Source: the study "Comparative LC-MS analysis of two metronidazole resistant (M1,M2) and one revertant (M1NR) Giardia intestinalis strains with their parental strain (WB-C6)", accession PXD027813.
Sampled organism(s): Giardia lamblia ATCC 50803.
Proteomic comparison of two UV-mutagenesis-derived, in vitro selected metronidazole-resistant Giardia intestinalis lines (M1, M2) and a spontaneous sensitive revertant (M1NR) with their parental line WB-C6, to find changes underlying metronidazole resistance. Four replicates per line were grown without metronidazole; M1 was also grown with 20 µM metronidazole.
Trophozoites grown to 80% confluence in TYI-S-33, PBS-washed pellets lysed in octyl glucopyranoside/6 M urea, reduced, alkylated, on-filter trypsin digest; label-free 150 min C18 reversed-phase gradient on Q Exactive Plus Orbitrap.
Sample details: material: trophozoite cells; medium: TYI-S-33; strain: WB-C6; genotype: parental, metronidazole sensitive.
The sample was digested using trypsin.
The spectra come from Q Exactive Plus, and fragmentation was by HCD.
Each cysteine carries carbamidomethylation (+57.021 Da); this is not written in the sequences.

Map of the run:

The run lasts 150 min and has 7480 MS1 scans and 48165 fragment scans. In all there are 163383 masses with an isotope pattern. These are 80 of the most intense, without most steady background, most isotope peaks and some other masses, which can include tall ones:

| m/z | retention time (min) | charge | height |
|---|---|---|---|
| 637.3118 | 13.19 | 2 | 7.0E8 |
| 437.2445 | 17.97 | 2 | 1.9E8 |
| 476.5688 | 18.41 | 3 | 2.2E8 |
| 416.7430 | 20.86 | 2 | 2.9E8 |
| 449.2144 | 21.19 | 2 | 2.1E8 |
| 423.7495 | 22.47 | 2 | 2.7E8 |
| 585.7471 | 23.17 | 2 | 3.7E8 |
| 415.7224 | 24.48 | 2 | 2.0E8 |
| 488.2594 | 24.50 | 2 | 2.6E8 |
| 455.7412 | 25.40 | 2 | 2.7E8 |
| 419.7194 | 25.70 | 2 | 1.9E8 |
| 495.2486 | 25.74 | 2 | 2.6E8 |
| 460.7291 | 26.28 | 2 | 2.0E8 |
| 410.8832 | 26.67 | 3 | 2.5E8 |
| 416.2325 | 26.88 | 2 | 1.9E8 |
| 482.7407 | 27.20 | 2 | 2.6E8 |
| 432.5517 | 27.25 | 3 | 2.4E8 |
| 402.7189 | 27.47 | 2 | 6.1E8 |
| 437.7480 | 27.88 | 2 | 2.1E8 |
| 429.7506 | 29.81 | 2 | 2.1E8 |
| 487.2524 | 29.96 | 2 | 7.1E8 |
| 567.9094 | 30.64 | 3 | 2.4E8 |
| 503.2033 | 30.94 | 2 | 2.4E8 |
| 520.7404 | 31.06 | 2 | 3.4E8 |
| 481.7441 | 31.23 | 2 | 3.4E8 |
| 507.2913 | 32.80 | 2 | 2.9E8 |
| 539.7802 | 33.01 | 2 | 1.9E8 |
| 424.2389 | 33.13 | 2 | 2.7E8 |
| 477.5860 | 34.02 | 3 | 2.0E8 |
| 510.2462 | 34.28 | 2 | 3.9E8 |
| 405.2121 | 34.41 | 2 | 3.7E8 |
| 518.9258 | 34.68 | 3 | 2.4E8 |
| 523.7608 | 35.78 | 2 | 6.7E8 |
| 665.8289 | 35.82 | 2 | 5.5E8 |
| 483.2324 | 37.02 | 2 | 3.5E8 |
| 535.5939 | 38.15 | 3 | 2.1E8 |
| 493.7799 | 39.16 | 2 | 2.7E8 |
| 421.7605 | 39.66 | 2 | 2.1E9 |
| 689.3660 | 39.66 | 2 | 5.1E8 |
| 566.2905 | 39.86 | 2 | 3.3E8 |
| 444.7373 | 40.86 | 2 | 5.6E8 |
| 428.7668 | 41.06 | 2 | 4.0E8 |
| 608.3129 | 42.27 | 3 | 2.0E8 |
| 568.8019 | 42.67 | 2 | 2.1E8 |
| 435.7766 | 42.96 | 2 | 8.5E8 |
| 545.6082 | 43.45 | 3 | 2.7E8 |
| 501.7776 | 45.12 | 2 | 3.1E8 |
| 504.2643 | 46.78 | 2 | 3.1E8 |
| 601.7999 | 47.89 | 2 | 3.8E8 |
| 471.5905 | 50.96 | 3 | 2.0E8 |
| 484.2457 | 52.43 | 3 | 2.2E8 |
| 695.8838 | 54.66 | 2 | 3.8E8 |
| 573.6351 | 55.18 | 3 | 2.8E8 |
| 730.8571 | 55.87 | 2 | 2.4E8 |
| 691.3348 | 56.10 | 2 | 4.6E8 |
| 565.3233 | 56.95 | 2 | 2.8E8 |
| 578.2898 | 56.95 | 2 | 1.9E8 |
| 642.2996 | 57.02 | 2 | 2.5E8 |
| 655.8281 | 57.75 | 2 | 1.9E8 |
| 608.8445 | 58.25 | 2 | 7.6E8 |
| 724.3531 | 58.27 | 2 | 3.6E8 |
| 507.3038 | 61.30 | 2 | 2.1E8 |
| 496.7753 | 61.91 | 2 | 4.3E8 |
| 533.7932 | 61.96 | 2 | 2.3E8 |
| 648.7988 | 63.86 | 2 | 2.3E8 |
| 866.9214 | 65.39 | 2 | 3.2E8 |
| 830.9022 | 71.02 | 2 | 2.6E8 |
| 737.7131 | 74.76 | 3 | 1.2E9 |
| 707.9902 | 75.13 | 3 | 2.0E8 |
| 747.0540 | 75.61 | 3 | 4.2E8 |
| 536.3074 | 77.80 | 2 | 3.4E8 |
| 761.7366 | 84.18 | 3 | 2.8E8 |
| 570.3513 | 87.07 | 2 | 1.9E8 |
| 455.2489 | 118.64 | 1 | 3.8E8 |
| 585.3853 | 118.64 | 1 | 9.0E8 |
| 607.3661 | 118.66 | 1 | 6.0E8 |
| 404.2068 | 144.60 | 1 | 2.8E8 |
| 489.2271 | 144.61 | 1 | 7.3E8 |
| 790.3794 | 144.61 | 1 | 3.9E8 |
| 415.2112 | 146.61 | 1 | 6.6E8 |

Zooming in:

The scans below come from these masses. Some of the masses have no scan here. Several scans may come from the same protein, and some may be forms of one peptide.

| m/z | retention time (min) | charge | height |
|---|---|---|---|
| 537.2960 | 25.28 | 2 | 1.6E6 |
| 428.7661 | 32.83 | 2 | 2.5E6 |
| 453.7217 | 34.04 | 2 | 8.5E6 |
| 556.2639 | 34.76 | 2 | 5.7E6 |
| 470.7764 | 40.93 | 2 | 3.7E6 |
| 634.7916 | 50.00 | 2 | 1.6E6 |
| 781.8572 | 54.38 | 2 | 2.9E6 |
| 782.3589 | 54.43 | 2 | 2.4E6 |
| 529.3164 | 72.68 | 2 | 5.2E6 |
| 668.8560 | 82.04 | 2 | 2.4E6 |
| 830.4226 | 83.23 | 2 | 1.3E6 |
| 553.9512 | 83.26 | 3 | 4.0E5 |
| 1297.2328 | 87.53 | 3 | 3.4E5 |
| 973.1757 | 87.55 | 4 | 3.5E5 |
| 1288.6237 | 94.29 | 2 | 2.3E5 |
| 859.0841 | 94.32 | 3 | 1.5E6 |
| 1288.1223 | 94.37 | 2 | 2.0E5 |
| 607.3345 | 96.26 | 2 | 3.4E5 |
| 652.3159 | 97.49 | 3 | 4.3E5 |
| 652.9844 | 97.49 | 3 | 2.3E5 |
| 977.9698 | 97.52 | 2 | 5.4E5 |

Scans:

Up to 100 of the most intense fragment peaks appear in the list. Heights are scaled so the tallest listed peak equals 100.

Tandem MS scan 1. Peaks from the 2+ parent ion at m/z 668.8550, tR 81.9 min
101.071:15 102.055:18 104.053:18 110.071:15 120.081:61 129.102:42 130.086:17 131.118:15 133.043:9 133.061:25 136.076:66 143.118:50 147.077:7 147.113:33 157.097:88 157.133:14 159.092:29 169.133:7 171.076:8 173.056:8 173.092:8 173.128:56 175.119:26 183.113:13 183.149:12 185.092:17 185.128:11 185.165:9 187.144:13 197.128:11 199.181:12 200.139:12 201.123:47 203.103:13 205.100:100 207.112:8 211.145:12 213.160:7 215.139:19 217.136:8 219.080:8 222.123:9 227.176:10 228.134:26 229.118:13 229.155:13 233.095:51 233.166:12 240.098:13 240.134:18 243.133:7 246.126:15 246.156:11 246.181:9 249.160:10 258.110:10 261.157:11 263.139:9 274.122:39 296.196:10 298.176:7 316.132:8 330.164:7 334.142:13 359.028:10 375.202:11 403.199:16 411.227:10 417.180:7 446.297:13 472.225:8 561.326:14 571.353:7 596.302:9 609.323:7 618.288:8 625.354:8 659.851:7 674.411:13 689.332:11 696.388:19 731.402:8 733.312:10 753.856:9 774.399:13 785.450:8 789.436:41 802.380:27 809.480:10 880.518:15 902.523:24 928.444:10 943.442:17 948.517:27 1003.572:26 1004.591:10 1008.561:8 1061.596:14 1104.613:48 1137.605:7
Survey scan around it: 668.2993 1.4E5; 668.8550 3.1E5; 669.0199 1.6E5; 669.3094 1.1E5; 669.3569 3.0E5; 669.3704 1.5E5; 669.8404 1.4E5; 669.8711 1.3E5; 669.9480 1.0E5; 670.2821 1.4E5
Best candidate: TMTTLDIDSLVK (confidence 99%)
Source protein: Heat shock protein 70 (GL50803_0017432, A8BD15)
Identified fragments: 205.100 a_2; 233.095 b_2; 1104.613 y_10; 129.102 y_1-H2O; 789.436 y_7; 147.113 y_1; 1003.572 y_9; 902.523 y_8; 104.053 M immonium; 130.086 y_1-NH3; 561.326 y_5; 229.155 y_2-NH3; 674.411 y_6; 446.297 y_4; 334.142 b_3; 246.181 y_2; 316.132 b_3-H2O; 330.164 TLD internal; 609.323 y_11-H2O 2+; 417.180 b_4-H2O; 659.851 parent-H2O 2+

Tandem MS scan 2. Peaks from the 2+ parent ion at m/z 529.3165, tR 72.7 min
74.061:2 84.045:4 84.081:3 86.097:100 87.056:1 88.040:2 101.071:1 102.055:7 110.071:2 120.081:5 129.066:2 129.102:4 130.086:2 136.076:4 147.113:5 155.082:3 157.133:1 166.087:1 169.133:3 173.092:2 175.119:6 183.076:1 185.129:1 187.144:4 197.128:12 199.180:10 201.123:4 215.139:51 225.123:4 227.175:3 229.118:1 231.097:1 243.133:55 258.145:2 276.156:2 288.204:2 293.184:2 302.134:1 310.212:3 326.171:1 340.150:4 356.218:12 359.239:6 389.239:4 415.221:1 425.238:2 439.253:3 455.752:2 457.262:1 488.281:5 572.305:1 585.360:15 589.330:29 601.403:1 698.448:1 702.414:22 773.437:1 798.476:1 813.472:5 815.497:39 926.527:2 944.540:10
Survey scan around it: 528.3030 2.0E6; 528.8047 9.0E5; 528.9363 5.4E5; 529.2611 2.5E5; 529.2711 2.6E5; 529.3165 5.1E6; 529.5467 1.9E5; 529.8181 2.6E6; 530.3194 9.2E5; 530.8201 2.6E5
Best candidate: IELITEALR (confidence 99%)
Source protein: Heat shock protein 70 (GL50803_0017432, A8BD15)
Identified fragments: 86.097 L/I immonium; 243.133 b_2; 215.139 a_2; 815.497 y_7; 589.330 y_5; 702.414 y_6; 356.218 b_3; 944.540 y_8; 199.180 LI-CO internal; 102.055 E immonium; 175.119 y_1; 359.239 y_3; 488.281 y_4; 84.045 E-H2O immonium; 225.123 b_2-H2O; 227.175 LI internal; 288.204 y_2; 926.527 y_8-H2O; 74.061 T immonium; 157.133 AL-CO internal; 185.129 AL internal; 302.134 TEA internal; 457.262 ELIT internal; 798.476 y_7-NH3; 231.097 TE internal; 415.221 ITEA internal; 572.305 y_5-NH3
Likely interfering peptide: EIDLPVLEK/2 at m/z 528.30, with 147.113 y_1; 276.156 y_2; 389.239 y_3; 585.360 y_5; 698.448 y_6; 813.472 y_7

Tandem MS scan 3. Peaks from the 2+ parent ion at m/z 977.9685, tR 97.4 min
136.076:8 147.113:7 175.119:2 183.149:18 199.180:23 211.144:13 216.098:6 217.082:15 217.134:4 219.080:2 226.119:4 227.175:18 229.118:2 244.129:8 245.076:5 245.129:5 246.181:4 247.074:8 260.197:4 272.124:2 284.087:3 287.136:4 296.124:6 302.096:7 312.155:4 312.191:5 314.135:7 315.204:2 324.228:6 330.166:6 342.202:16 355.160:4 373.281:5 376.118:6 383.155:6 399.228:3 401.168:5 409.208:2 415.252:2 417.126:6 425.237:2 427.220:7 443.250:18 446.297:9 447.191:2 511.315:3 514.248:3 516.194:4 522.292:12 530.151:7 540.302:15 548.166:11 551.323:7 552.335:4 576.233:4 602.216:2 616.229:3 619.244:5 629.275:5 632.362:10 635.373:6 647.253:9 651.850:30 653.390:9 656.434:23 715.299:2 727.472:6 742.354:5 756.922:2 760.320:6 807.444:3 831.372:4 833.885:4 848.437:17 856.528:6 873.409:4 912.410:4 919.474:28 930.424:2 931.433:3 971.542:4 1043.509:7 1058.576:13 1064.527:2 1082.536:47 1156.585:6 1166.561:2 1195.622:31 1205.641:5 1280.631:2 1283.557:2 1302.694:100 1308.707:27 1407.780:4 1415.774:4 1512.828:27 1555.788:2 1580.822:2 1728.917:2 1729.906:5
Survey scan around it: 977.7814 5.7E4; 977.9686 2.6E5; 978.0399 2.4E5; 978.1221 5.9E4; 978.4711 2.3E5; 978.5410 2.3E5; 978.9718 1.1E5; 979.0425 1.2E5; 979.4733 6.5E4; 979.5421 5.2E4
Best candidate: MDEGDVLLYASEGESIVK (confidence 99%)
Source protein: Heat shock protein 70 (GL50803_0017432, A8BD15)
Identified fragments: 1082.536 y_10; 1195.622 y_11; 919.474 y_9; 1308.707 y_12; 848.437 y_8; 548.166 b_5; 632.362 y_6; 446.297 y_4; 136.076 Y immonium; 247.074 b_2; 147.113 y_1; 302.096 DEG internal; 530.151 b_5-H2O; 330.166 ESI internal; 376.118 b_3; 417.126 DEGD internal; 760.320 b_7; 401.168 EGDV internal; 246.181 y_2; 873.409 b_8; 1407.780 y_13; 312.155 ESI-H2O internal; 284.087 DEG-H2O internal; 272.124 GDV internal; 219.080 a_2; 1064.527 y_10-H2O

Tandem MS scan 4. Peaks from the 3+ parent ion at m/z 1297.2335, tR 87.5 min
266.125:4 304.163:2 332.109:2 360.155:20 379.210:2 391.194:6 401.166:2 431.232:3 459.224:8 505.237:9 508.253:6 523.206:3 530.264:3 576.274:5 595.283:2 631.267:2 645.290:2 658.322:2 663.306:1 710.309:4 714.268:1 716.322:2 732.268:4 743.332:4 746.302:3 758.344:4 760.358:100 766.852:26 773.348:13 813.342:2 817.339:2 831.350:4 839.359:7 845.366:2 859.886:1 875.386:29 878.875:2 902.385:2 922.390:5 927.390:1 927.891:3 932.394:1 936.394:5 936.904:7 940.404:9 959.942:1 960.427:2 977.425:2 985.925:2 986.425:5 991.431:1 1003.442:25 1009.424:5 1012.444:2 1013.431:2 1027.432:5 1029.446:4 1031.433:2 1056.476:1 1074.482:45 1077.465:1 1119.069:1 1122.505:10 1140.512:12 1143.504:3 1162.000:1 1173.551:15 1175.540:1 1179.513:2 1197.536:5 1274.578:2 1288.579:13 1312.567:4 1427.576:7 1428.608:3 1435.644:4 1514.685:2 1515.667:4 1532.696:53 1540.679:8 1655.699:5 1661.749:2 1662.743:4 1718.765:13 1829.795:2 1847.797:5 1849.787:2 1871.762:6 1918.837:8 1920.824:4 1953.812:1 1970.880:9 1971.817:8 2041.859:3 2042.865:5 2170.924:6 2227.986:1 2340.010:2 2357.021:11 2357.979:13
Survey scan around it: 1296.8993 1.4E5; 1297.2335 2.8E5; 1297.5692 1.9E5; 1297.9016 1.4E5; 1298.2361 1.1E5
Best candidate: GHALESDETSLGDDLDTDVAEGEPFDVAQDPSANSER picked at isotope +1 (confidence 99%)
Source protein: Heat shock protein 70 (GL50803_0017432, A8BD15)
Identified fragments: 760.358 y_7; 1532.696 y_14; 1074.482 y_10; 875.386 y_8; 766.852 y_14 2+; 1003.442 y_9; 360.155 PFD internal; 1173.551 y_11; 1718.765 y_16; 1288.579 y_12; 1140.512 b_11; 1122.505 b_11-H2O; 505.237 y_4; 940.404 b_9; 459.224 PFDV internal; 1918.837 y_18; 1540.679 b_15; 839.359 b_8; 1427.576 b_14; 936.904 b_18 2+ M+1; 508.253 b_5; 2170.924 b_21; 1871.762 b_18; 391.194 y_3; 986.425 y_9-NH3; 1655.699 b_16; 1027.432 b_10; 576.274 y_5; 1847.797 y_17; 1009.424 b_10-H2O; 1197.536 b_12; 922.390 b_9-H2O; 936.394 b_18 2+; 1435.644 y_13; 1312.567 b_13; 266.125 b_3; 710.309 b_7; 758.344 y_14-NH3 2+; 1515.667 y_14-NH3; 1662.743 y_15 M+1; 743.332 y_7-NH3; 927.891 b_18-H2O 2+ M+1; 530.264 PFDVA internal; 401.166 LGDD internal; 658.322 PFDVAQ internal; 332.109 ESD internal; 1514.685 y_14-H2O; 595.283 b_6; 1661.749 y_15; 1012.444 b_20-H2O 2+; 304.163 y_2; 1829.795 y_17-H2O; 985.925 b_19 2+; 645.290 y_6-H2O; 878.875 b_17 2+; 379.210 b_4; 663.306 y_6; 927.390 b_18-H2O 2+; 859.886 y_16 2+; 1056.476 y_10-H2O

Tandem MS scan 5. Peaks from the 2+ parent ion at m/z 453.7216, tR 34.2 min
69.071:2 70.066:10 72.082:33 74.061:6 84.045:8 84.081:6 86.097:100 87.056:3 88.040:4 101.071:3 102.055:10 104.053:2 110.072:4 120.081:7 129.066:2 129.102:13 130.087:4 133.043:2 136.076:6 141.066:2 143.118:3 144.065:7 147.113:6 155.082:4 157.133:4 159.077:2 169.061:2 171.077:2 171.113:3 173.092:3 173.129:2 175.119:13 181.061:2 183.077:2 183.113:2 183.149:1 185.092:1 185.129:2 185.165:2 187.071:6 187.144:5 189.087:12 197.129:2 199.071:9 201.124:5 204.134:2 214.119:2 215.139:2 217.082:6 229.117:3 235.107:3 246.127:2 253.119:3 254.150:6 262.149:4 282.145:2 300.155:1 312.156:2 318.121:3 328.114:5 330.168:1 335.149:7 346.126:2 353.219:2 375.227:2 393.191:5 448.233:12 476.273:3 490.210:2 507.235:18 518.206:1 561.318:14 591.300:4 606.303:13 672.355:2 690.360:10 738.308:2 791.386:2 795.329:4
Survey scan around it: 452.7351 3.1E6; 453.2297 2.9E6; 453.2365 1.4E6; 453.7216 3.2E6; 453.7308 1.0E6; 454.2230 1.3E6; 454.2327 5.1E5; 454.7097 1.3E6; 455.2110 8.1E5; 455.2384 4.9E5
Best candidate: DTELICR (confidence 99%)
Source protein: Heat shock protein 70 (GL50803_0017432, A8BD15)
Identified fragments: 86.097 L/I immonium; 561.318 y_4; 175.119 y_1; 189.087 a_2; 448.233 y_3; 690.360 y_5; 102.055 E immonium; 199.071 b_2-H2O; 84.045 E-H2O immonium; 335.149 y_2; 217.082 b_2; 74.061 T immonium; 328.114 b_3-H2O; 88.040 a_1; 318.121 y_2-NH3; 133.043 C(cam) immonium; 346.126 b_3; 672.355 y_5-H2O

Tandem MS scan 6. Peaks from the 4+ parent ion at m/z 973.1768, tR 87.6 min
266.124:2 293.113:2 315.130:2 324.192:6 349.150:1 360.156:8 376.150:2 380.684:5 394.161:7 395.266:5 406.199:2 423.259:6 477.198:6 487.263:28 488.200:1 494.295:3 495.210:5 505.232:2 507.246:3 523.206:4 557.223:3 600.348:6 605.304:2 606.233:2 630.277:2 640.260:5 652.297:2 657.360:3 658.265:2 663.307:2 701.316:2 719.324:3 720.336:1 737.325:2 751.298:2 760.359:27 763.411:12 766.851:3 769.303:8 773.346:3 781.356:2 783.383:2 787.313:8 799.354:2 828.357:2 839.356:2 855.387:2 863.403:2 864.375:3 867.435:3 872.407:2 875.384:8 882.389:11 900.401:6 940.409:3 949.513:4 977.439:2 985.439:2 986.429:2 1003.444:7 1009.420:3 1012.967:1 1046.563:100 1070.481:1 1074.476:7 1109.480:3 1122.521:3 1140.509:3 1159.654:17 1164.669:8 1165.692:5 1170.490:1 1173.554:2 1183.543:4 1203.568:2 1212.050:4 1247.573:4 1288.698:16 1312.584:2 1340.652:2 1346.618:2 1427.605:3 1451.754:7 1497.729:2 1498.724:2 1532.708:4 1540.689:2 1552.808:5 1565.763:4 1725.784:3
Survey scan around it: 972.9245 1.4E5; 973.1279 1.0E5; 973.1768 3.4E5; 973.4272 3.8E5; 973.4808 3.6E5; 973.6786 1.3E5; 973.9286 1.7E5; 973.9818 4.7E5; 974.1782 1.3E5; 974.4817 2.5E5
Best candidate: GHALESDETSLGDDLDTDVAEGEPFDVAQDPSANSER picked at isotope +1 (confidence 90%)
Source protein: Heat shock protein 70 (GL50803_0017432, A8BD15)
Identified fragments: 760.359 y_7; 875.384 y_8; 1003.444 y_9; 1074.476 y_10; 380.684 y_7 2+; 1532.708 y_14; 1140.509 b_11; 766.851 y_14 2+; 940.409 b_9; 1009.420 b_10-H2O; 1122.521 b_11-H2O; 1427.605 b_14; 663.307 y_6; 839.356 b_8; 986.429 y_9-NH3; 266.124 b_3; 505.232 y_4; 1173.554 y_11; 828.357 b_16 2+; 1540.689 b_15; 985.439 y_9-H2O; 1312.584 b_13

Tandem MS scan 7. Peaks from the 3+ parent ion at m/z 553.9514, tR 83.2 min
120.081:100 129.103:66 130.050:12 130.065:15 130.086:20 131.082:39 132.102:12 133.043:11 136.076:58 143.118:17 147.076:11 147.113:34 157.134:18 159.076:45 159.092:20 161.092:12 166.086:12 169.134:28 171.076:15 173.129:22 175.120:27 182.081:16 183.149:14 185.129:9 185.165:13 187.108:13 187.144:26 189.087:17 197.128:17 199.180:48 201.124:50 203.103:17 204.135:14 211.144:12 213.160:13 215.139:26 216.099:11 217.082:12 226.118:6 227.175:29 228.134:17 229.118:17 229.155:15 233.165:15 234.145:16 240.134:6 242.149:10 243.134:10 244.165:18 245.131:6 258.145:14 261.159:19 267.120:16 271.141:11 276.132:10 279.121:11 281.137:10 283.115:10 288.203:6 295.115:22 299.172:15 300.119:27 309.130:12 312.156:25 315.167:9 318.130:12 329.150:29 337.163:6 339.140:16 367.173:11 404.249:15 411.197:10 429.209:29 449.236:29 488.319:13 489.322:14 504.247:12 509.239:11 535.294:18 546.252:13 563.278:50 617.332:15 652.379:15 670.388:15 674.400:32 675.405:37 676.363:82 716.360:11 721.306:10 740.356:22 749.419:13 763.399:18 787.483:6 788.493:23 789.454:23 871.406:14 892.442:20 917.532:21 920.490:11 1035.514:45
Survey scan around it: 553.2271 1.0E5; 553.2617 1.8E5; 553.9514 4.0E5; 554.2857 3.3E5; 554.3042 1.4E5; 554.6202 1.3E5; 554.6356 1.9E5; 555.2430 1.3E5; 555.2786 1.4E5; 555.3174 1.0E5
Best candidate: SAVGNPVDMILNSQSK (confidence 99%)
Source protein: Heat shock protein 70 (GL50803_0017432, A8BD15)
Identified fragments: 676.363 y_6; 129.103 y_1-H2O; 563.278 y_5; 1035.514 y_9; 159.076 b_2; 131.082 a_2; 147.113 y_1; 449.236 y_4; 429.209 b_5; 312.156 PVD internal; 789.454 y_7; 740.356 b_8; 130.086 y_1-NH3; 228.134 AVG internal; 234.145 y_2; 871.406 b_9; 258.145 b_3; 546.252 y_5-NH3; 509.239 b_6-NH3; 920.490 y_8; 271.141 VGN internal; 411.197 b_5-H2O; 315.167 b_4; 240.134 b_3-H2O
Likely interfering peptide: TSEIWSLIR/2 at m/z 552.81, with 175.120 y_1; 189.087 b_2; 288.203 y_2; 318.130 b_3; 488.319 y_4; 674.400 y_5; 787.483 y_6

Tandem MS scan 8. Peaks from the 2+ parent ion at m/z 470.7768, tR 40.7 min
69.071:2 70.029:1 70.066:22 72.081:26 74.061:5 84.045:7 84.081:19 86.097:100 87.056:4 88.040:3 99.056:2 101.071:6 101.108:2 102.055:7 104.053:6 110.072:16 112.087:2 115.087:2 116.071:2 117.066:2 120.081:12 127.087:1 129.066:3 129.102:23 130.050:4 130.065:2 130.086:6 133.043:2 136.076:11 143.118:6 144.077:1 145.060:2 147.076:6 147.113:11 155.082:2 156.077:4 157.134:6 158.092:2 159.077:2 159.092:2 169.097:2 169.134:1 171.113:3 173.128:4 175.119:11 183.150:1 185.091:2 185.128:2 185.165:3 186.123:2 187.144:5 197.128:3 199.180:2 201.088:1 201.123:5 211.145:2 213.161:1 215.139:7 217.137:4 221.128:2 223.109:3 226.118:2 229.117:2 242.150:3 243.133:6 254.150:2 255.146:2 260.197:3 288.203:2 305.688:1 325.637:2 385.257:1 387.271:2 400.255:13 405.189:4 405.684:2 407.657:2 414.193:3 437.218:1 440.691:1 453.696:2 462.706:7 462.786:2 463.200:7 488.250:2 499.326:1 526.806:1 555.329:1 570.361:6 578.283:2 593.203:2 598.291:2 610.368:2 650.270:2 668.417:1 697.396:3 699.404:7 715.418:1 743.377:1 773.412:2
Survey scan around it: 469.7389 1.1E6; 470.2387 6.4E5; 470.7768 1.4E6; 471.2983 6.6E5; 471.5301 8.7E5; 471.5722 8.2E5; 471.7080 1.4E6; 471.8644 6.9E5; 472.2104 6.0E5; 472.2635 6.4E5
Best candidate: GAIEAVPGVK (confidence 99%)
Source protein: Heat shock protein 70 (GL50803_0017432, A8BD15)
Identified fragments: 86.097 L/I immonium; 72.081 V immonium; 129.102 y_1-H2O; 70.066 P immonium; 84.081 K-NH3 immonium; 400.255 y_4; 147.113 y_1; 699.404 y_7; 102.055 E immonium; 84.045 E-H2O immonium; 570.361 y_6; 130.086 y_1-NH3; 101.071 a_2; 129.066 b_2; 242.150 b_3; 254.150 VPG internal; 101.108 K immonium; 499.326 y_5

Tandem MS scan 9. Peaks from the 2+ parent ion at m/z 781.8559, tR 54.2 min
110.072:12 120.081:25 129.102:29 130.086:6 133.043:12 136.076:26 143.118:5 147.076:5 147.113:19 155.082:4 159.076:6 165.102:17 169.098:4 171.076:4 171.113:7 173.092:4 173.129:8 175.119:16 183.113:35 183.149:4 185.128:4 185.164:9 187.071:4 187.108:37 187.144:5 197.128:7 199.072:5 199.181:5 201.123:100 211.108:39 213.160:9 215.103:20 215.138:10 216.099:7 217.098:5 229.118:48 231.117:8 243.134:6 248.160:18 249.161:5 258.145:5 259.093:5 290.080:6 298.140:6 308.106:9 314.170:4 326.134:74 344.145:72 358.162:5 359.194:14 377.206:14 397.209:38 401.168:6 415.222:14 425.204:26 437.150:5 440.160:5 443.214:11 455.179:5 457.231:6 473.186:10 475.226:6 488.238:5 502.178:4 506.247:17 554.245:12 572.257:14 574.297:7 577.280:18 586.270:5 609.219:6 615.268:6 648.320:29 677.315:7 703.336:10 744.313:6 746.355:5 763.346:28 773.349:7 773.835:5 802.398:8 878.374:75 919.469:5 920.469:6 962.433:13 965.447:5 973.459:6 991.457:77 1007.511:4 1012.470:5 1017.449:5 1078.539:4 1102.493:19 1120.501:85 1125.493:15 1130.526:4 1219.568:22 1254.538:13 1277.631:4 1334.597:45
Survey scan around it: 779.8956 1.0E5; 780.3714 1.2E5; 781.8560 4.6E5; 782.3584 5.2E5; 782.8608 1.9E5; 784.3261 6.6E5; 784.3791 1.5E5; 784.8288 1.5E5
Best candidate: EVDVEIDDAAEETK (confidence 99%)
Source protein: Heat shock protein 70 (GL50803_0017432, A8BD15)
Identified fragments: 201.123 a_2; 1120.501 y_10; 991.457 y_9; 878.374 y_8; 326.134 b_3-H2O; 344.145 b_3; 229.118 b_2; 1334.597 y_12; 211.108 b_2-H2O; 187.108 VD-CO internal; 648.320 y_6; 129.102 y_1-H2O; 763.346 y_7; 425.204 b_4-H2O; 1219.568 y_11; 215.103 VD internal; 1102.493 y_10-H2O; 147.113 y_1; 577.280 y_5; 248.160 y_2; 506.247 y_4; 415.222 a_4; 359.194 y_3-H2O; 377.206 y_3; 572.257 b_5; 554.245 b_5-H2O; 443.214 b_4; 215.138 EI-CO internal; 473.186 EIDD internal; 773.349 parent-NH3 2+; 159.076 DA-CO internal; 130.086 y_1-NH3; 457.231 DVEI internal; 401.168 AAEE internal; 243.134 EI internal; 259.093 EE internal; 358.162 EID internal; 488.238 y_4-H2O; 187.071 DA internal; 314.170 VDV internal
Likely interfering peptide: FCEYCVEVNGER/2 at m/z 781.32, with 175.119 y_1; 308.106 b_2; 437.150 b_3; 475.226 y_4; 574.297 y_5; 703.336 y_6; 962.433 y_8; 1125.493 y_9; 1254.538 y_10

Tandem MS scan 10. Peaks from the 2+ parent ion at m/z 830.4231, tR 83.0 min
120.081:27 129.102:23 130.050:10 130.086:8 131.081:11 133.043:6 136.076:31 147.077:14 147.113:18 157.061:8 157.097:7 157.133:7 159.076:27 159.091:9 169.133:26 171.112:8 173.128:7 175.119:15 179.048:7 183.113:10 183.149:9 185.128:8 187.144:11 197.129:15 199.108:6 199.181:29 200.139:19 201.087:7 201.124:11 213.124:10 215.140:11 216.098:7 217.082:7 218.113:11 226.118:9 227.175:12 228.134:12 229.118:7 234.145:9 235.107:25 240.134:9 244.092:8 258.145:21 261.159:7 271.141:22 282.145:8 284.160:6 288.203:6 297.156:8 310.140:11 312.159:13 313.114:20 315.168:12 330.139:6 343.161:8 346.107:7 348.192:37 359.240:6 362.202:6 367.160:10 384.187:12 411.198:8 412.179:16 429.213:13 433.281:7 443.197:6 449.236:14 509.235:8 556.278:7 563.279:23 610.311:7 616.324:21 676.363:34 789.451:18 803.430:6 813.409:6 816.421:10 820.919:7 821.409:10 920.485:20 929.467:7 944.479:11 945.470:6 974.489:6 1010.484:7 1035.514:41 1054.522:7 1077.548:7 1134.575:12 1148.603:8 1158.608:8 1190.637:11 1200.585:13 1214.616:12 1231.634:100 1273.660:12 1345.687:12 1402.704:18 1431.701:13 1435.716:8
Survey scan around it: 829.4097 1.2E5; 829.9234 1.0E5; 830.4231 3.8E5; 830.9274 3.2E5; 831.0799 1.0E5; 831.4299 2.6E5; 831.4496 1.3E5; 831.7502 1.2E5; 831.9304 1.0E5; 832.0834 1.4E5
Same neutral mass as scan 7, in a different charge state and at about the same time. The peaks in common include that scan's y_1, y_2, y_4, y_5, y_6, y_7, y_8 and y_9.
Best candidate: SAVGNPVDMILNSQSK (confidence 99%)
Source protein: Heat shock protein 70 (GL50803_0017432, A8BD15)
Identified fragments: 1231.634 y_11; 1035.514 y_9; 676.363 y_6; 159.076 b_2; 129.102 y_1-H2O; 563.279 y_5; 271.141 VGN internal; 258.145 b_3; 616.324 y_11 2+; 920.485 y_8; 789.451 y_7; 1402.704 y_13; 147.113 y_1; 412.179 b_5-NH3; 449.236 y_4; 429.213 b_5; 1134.575 y_10; 1345.687 y_12; 228.134 AVG internal; 315.168 b_4; 1214.616 y_11-NH3; 131.081 a_2; 821.409 parent-H2O 2+; 234.145 y_2; 240.134 b_3-H2O; 297.156 b_4-H2O; 411.198 b_5-H2O; 509.235 b_6-NH3; 130.086 y_1-NH3; 556.278 PVDMI internal; 362.202 y_3; 330.139 NSQ internal; 443.197 PVDM internal

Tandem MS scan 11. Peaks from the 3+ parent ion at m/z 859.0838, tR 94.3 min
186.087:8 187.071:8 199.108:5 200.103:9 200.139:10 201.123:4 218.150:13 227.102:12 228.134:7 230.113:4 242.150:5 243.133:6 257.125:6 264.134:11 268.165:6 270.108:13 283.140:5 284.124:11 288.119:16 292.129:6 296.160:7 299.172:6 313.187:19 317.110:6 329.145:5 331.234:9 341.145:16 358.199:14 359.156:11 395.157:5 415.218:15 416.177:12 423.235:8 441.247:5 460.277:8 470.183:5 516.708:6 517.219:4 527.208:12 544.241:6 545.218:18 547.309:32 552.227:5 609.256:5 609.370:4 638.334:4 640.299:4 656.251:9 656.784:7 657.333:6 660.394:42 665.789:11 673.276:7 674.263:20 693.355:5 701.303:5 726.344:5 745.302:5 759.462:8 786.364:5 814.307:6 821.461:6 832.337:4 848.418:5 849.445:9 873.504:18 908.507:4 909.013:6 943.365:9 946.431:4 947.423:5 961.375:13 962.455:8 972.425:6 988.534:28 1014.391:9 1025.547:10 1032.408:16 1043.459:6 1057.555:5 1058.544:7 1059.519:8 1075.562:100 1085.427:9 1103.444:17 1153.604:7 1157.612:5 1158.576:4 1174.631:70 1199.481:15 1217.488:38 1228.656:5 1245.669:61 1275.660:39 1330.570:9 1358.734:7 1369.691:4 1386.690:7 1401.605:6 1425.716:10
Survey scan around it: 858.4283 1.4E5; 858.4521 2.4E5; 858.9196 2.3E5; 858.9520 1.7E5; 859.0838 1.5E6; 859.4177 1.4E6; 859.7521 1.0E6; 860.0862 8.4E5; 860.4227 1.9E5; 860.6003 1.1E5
Best candidate: ADTAGEEGTEAANIAVSDNVISELAK (confidence 99%)
Source protein: Heat shock protein 70 (GL50803_0017432, A8BD15)
Identified fragments: 1075.562 y_10; 1174.631 y_11; 1245.669 y_12; 660.394 y_6; 1217.488 b_13; 547.309 y_5; 988.534 y_9; 674.263 b_7; 545.218 b_6; 873.504 y_8; 1103.444 b_12; 1032.408 b_11; 288.119 b_3; 341.145 b_4-H2O; 1199.481 b_13-H2O; 270.108 b_3-H2O; 961.375 b_10; 218.150 y_2; 416.177 b_5; 527.208 b_6-H2O; 359.156 b_4; 200.139 y_2-H2O; 331.234 y_3; 1014.391 b_11-H2O; 656.251 b_7-H2O; 943.365 b_10-H2O; 1085.427 b_12-H2O; 1330.570 b_14; 187.071 b_2; 759.462 y_7; 186.087 AN internal; 460.277 y_4; 1058.544 y_10-NH3; 228.134 NI internal; 243.133 EL internal; 299.172 ANI internal; 1401.605 b_15; 317.110 SDN internal; 257.125 AAN internal; 1157.612 y_11-NH3; 1057.555 y_10-H2O; 329.145 DNV internal; 832.337 b_9; 230.113 TAG internal; 201.123 y_2-NH3

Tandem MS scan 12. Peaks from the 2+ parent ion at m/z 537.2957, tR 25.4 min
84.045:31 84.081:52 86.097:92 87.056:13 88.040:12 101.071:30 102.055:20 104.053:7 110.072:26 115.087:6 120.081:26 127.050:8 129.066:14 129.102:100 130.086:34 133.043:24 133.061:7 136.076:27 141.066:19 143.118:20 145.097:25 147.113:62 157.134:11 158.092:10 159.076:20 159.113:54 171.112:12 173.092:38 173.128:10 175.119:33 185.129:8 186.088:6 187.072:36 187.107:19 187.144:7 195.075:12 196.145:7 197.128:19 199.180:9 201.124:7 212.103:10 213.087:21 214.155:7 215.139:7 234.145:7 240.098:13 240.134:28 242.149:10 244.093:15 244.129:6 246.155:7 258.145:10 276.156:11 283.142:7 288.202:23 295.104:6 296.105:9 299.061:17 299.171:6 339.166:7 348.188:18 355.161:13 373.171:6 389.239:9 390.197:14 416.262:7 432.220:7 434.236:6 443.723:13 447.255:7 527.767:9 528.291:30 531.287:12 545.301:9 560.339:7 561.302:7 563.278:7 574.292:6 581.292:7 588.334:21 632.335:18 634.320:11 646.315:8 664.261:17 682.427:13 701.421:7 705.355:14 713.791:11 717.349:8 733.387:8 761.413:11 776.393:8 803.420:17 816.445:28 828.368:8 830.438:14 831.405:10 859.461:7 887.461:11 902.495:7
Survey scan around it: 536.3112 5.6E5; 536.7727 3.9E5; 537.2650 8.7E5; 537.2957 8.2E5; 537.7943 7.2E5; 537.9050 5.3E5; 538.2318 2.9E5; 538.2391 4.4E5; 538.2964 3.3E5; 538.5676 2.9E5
Best candidate: EKDLAQLEK (confidence 99%)
Source protein: Heat shock protein 70 (GL50803_0017432, A8BD15)
Identified fragments: 129.102 y_1-H2O; 86.097 L/I immonium; 147.113 y_1; 84.081 K-NH3 immonium; 130.086 y_1-NH3; 84.045 E-H2O immonium; 528.291 parent-H2O 2+; 101.071 Q immonium; 816.445 y_7; 240.134 b_2-H2O; 588.334 y_5; 102.055 a_1; 355.161 b_3-H2O; 88.040 D immonium; 276.156 y_2; 258.145 b_2; 389.239 y_3; 701.421 y_6; 373.171 b_3

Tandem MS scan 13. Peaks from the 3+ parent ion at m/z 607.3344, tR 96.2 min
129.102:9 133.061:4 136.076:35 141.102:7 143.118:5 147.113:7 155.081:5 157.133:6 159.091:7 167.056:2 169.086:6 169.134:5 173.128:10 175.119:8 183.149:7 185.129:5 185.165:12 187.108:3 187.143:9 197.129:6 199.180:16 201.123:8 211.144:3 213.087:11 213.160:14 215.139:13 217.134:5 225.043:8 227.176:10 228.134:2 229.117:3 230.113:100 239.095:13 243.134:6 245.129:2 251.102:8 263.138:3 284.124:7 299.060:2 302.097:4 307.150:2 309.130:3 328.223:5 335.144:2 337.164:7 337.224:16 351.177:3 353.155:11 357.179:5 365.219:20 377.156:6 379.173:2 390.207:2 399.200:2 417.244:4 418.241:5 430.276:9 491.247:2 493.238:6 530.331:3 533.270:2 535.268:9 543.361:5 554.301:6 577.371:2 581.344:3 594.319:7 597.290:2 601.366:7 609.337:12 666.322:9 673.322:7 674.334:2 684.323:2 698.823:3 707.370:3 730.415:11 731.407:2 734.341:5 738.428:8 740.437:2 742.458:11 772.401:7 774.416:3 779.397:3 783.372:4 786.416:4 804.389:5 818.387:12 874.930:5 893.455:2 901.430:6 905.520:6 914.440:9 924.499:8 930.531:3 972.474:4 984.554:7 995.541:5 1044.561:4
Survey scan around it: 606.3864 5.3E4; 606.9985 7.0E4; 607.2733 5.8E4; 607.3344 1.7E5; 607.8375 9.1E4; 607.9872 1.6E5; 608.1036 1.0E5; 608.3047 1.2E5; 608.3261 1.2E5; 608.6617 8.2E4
Best candidate: TVNLDEGAIYGAALIAAR picked at isotope +2 (confidence 40%)
Source protein: Heat shock protein 70 (GL50803_0017432, A8BD15), if the peptide is right
Identified fragments: 136.076 Y immonium; 742.458 y_8; 173.128 a_2; 430.276 y_4; 201.123 b_2; 175.119 y_1; 905.520 y_9; 543.361 y_5

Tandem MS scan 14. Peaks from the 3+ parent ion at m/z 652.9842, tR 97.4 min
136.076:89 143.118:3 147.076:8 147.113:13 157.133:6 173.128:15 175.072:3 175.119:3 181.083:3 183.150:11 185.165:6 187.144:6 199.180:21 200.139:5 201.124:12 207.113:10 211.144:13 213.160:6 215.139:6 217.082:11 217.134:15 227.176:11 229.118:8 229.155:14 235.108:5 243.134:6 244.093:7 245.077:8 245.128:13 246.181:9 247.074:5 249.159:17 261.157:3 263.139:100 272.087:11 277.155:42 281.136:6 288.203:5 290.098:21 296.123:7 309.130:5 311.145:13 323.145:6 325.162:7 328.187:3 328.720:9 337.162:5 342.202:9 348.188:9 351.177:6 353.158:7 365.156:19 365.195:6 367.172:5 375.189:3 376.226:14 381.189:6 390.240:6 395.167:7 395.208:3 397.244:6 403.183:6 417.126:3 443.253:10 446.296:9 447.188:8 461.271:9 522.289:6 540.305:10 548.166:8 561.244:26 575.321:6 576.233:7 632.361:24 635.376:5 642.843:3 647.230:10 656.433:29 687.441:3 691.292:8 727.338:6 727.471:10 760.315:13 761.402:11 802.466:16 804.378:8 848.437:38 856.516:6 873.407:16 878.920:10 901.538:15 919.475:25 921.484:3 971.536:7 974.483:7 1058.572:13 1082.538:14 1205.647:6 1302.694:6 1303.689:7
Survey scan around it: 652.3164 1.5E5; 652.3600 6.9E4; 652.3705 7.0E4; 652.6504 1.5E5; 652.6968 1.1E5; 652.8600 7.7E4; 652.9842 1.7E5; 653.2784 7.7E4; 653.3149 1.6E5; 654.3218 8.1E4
Best candidate: MDEGDVLLYASEGESIVK picked at isotope +2 (confidence 99%)
Source protein: Heat shock protein 70 (GL50803_0017432, A8BD15)
Identified fragments: 136.076 Y immonium; 848.437 y_8; 919.475 y_9; 632.361 y_6; 873.407 b_8; 229.155 y_2-NH3; 1082.538 y_10; 147.113 y_1; 760.315 b_7; 761.402 y_7; 647.230 b_6; 446.296 y_4; 246.181 y_2; 548.166 b_5; 390.240 LLY internal; 215.139 y_4-NH3 2+; 247.074 b_2; 417.126 DEGD internal; 328.187 DVL internal

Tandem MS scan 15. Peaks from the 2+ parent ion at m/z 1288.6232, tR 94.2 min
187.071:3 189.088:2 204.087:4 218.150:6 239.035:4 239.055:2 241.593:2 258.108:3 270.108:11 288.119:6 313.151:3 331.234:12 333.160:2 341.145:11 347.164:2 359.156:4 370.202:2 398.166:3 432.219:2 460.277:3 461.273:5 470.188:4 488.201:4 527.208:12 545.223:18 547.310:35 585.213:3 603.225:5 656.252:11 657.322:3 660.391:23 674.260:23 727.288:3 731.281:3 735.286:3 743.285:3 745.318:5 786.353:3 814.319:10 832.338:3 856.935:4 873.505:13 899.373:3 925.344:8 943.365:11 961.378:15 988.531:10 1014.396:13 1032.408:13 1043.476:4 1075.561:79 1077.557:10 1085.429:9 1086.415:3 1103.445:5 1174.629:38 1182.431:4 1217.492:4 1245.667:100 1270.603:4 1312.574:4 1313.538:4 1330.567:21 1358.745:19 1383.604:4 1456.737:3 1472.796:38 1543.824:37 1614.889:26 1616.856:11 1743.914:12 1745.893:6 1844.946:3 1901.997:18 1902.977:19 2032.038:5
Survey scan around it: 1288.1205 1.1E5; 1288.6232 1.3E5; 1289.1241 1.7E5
Best candidate: ADTAGEEGTEAANIAVSDNVISELAK picked at isotope +1 (confidence 99%)
Source protein: Heat shock protein 70 (GL50803_0017432, A8BD15)
Identified fragments: 1245.667 y_12; 1075.561 y_10; 1472.796 y_14; 1174.629 y_11; 1543.824 y_15; 547.310 y_5; 1614.889 y_16; 660.391 y_6; 674.260 b_7; 1330.567 b_14; 1358.745 y_13; 1901.997 y_19; 545.223 b_6; 961.378 b_10; 873.505 y_8; 1032.408 b_11; 1014.396 b_11-H2O; 1743.914 y_17; 331.234 y_3; 527.208 b_6-H2O; 943.365 b_10-H2O; 341.145 b_4-H2O; 270.108 b_3-H2O; 656.252 b_7-H2O; 988.531 y_9; 814.319 b_9-H2O; 1085.429 b_12-H2O; 218.150 y_2; 288.119 b_3; 1103.445 b_12; 1312.574 b_14-H2O; 1313.538 b_14-NH3; 1383.604 b_15-H2O; 1217.492 b_13; 359.156 b_4; 1844.946 y_18; 460.277 y_4; 832.338 b_9; 258.108 AGE internal; 187.071 b_2; 731.281 b_8; 398.166 b_5-H2O

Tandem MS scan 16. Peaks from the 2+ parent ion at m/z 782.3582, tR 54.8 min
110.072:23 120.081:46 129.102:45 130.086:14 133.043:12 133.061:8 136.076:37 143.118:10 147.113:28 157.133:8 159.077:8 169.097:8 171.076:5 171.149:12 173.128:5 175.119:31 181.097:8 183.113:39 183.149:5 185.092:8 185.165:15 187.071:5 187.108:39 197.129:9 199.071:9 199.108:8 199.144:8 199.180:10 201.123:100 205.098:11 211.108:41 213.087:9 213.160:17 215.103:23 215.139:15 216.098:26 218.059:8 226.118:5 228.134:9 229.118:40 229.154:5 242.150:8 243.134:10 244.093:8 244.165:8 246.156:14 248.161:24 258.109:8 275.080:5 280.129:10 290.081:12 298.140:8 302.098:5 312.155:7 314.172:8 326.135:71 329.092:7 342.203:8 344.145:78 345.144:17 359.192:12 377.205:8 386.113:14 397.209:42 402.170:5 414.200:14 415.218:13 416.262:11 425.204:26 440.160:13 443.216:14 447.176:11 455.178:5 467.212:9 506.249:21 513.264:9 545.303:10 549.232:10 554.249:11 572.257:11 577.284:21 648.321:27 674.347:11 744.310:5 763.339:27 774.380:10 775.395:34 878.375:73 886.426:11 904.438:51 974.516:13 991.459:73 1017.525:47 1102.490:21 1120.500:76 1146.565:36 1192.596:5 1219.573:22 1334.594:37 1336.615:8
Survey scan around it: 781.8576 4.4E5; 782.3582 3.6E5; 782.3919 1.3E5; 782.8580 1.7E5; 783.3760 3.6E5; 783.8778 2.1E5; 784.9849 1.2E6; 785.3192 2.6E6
Best candidate: EVDVEIDDAAEETK picked at isotope +1 (confidence 99%)
Source protein: Heat shock protein 70 (GL50803_0017432, A8BD15)
Identified fragments: 201.123 a_2; 344.145 b_3; 1120.500 y_10; 991.459 y_9; 878.375 y_8; 326.135 b_3-H2O; 129.102 y_1-H2O; 211.108 b_2-H2O; 229.118 b_2; 187.108 VD-CO internal; 1334.594 y_12; 147.113 y_1; 648.321 y_6; 425.204 b_4-H2O; 248.161 y_2; 215.103 VD internal; 1219.573 y_11; 506.249 y_4; 1102.490 y_10-H2O; 577.284 y_5; 215.139 EI-CO internal; 443.216 b_4; 130.086 y_1-NH3; 415.218 a_4; 359.192 y_3-H2O; 572.257 b_5; 554.249 b_5-H2O; 243.134 EI internal; 258.109 DAA internal; 342.203 VEI internal; 159.077 DA-CO internal; 314.172 VDV internal; 377.205 y_3; 302.098 DDA internal; 187.071 DA internal

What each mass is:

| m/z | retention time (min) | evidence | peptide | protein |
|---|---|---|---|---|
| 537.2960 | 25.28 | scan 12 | EKDLAQLEK | Heat shock protein 70 (A8BD15) |
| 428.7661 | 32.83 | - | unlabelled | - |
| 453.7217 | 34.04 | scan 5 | DTELICR | Heat shock protein 70 (A8BD15) |
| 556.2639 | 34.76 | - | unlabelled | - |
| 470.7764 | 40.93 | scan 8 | GAIEAVPGVK | Heat shock protein 70 (A8BD15) |
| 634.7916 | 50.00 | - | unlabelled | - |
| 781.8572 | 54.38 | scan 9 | EVDVEIDDAAEETK | Heat shock protein 70 (A8BD15) |
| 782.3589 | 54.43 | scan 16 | EVDVEIDDAAEETK picked at isotope +1 | Heat shock protein 70 (A8BD15) |
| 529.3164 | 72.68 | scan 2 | IELITEALR | Heat shock protein 70 (A8BD15) |
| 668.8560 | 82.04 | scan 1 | TMTTLDIDSLVK | Heat shock protein 70 (A8BD15) |
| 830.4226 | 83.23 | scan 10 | SAVGNPVDMILNSQSK | Heat shock protein 70 (A8BD15) |
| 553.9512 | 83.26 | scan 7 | SAVGNPVDMILNSQSK | Heat shock protein 70 (A8BD15) |
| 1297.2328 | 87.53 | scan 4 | GHALESDETSLGDDLDTDVAEGEPFDVAQDPSANSER picked at isotope +1 | Heat shock protein 70 (A8BD15) |
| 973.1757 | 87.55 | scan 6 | GHALESDETSLGDDLDTDVAEGEPFDVAQDPSANSER picked at isotope +1 | Heat shock protein 70 (A8BD15) |
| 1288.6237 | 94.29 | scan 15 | ADTAGEEGTEAANIAVSDNVISELAK picked at isotope +1 | Heat shock protein 70 (A8BD15) |
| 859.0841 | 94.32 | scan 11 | ADTAGEEGTEAANIAVSDNVISELAK | Heat shock protein 70 (A8BD15) |
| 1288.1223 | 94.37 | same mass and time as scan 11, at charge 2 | ADTAGEEGTEAANIAVSDNVISELAK | Heat shock protein 70 (A8BD15) |
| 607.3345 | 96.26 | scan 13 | TVNLDEGAIYGAALIAAR picked at isotope +2 (only a guess) | Heat shock protein 70 (A8BD15), if the peptide is right |
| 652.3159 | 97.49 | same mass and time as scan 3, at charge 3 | MDEGDVLLYASEGESIVK | Heat shock protein 70 (A8BD15) |
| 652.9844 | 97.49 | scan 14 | MDEGDVLLYASEGESIVK picked at isotope +2 | Heat shock protein 70 (A8BD15) |
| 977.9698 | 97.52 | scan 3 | MDEGDVLLYASEGESIVK | Heat shock protein 70 (A8BD15) |

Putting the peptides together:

- Scans 1, 2, 3, 4, 5, 6, 7, 8, 9, 10, 11, 12, 14, 15 and 16: 10 peptides of Heat shock protein 70 (GL50803_0017432, A8BD15). These scans cover residues 33-48, 154-163, 466-516, 622-630, 639-647, 797-814, 900-925 and 951-969 of its 1243 residues. Scan 13 may belong here too.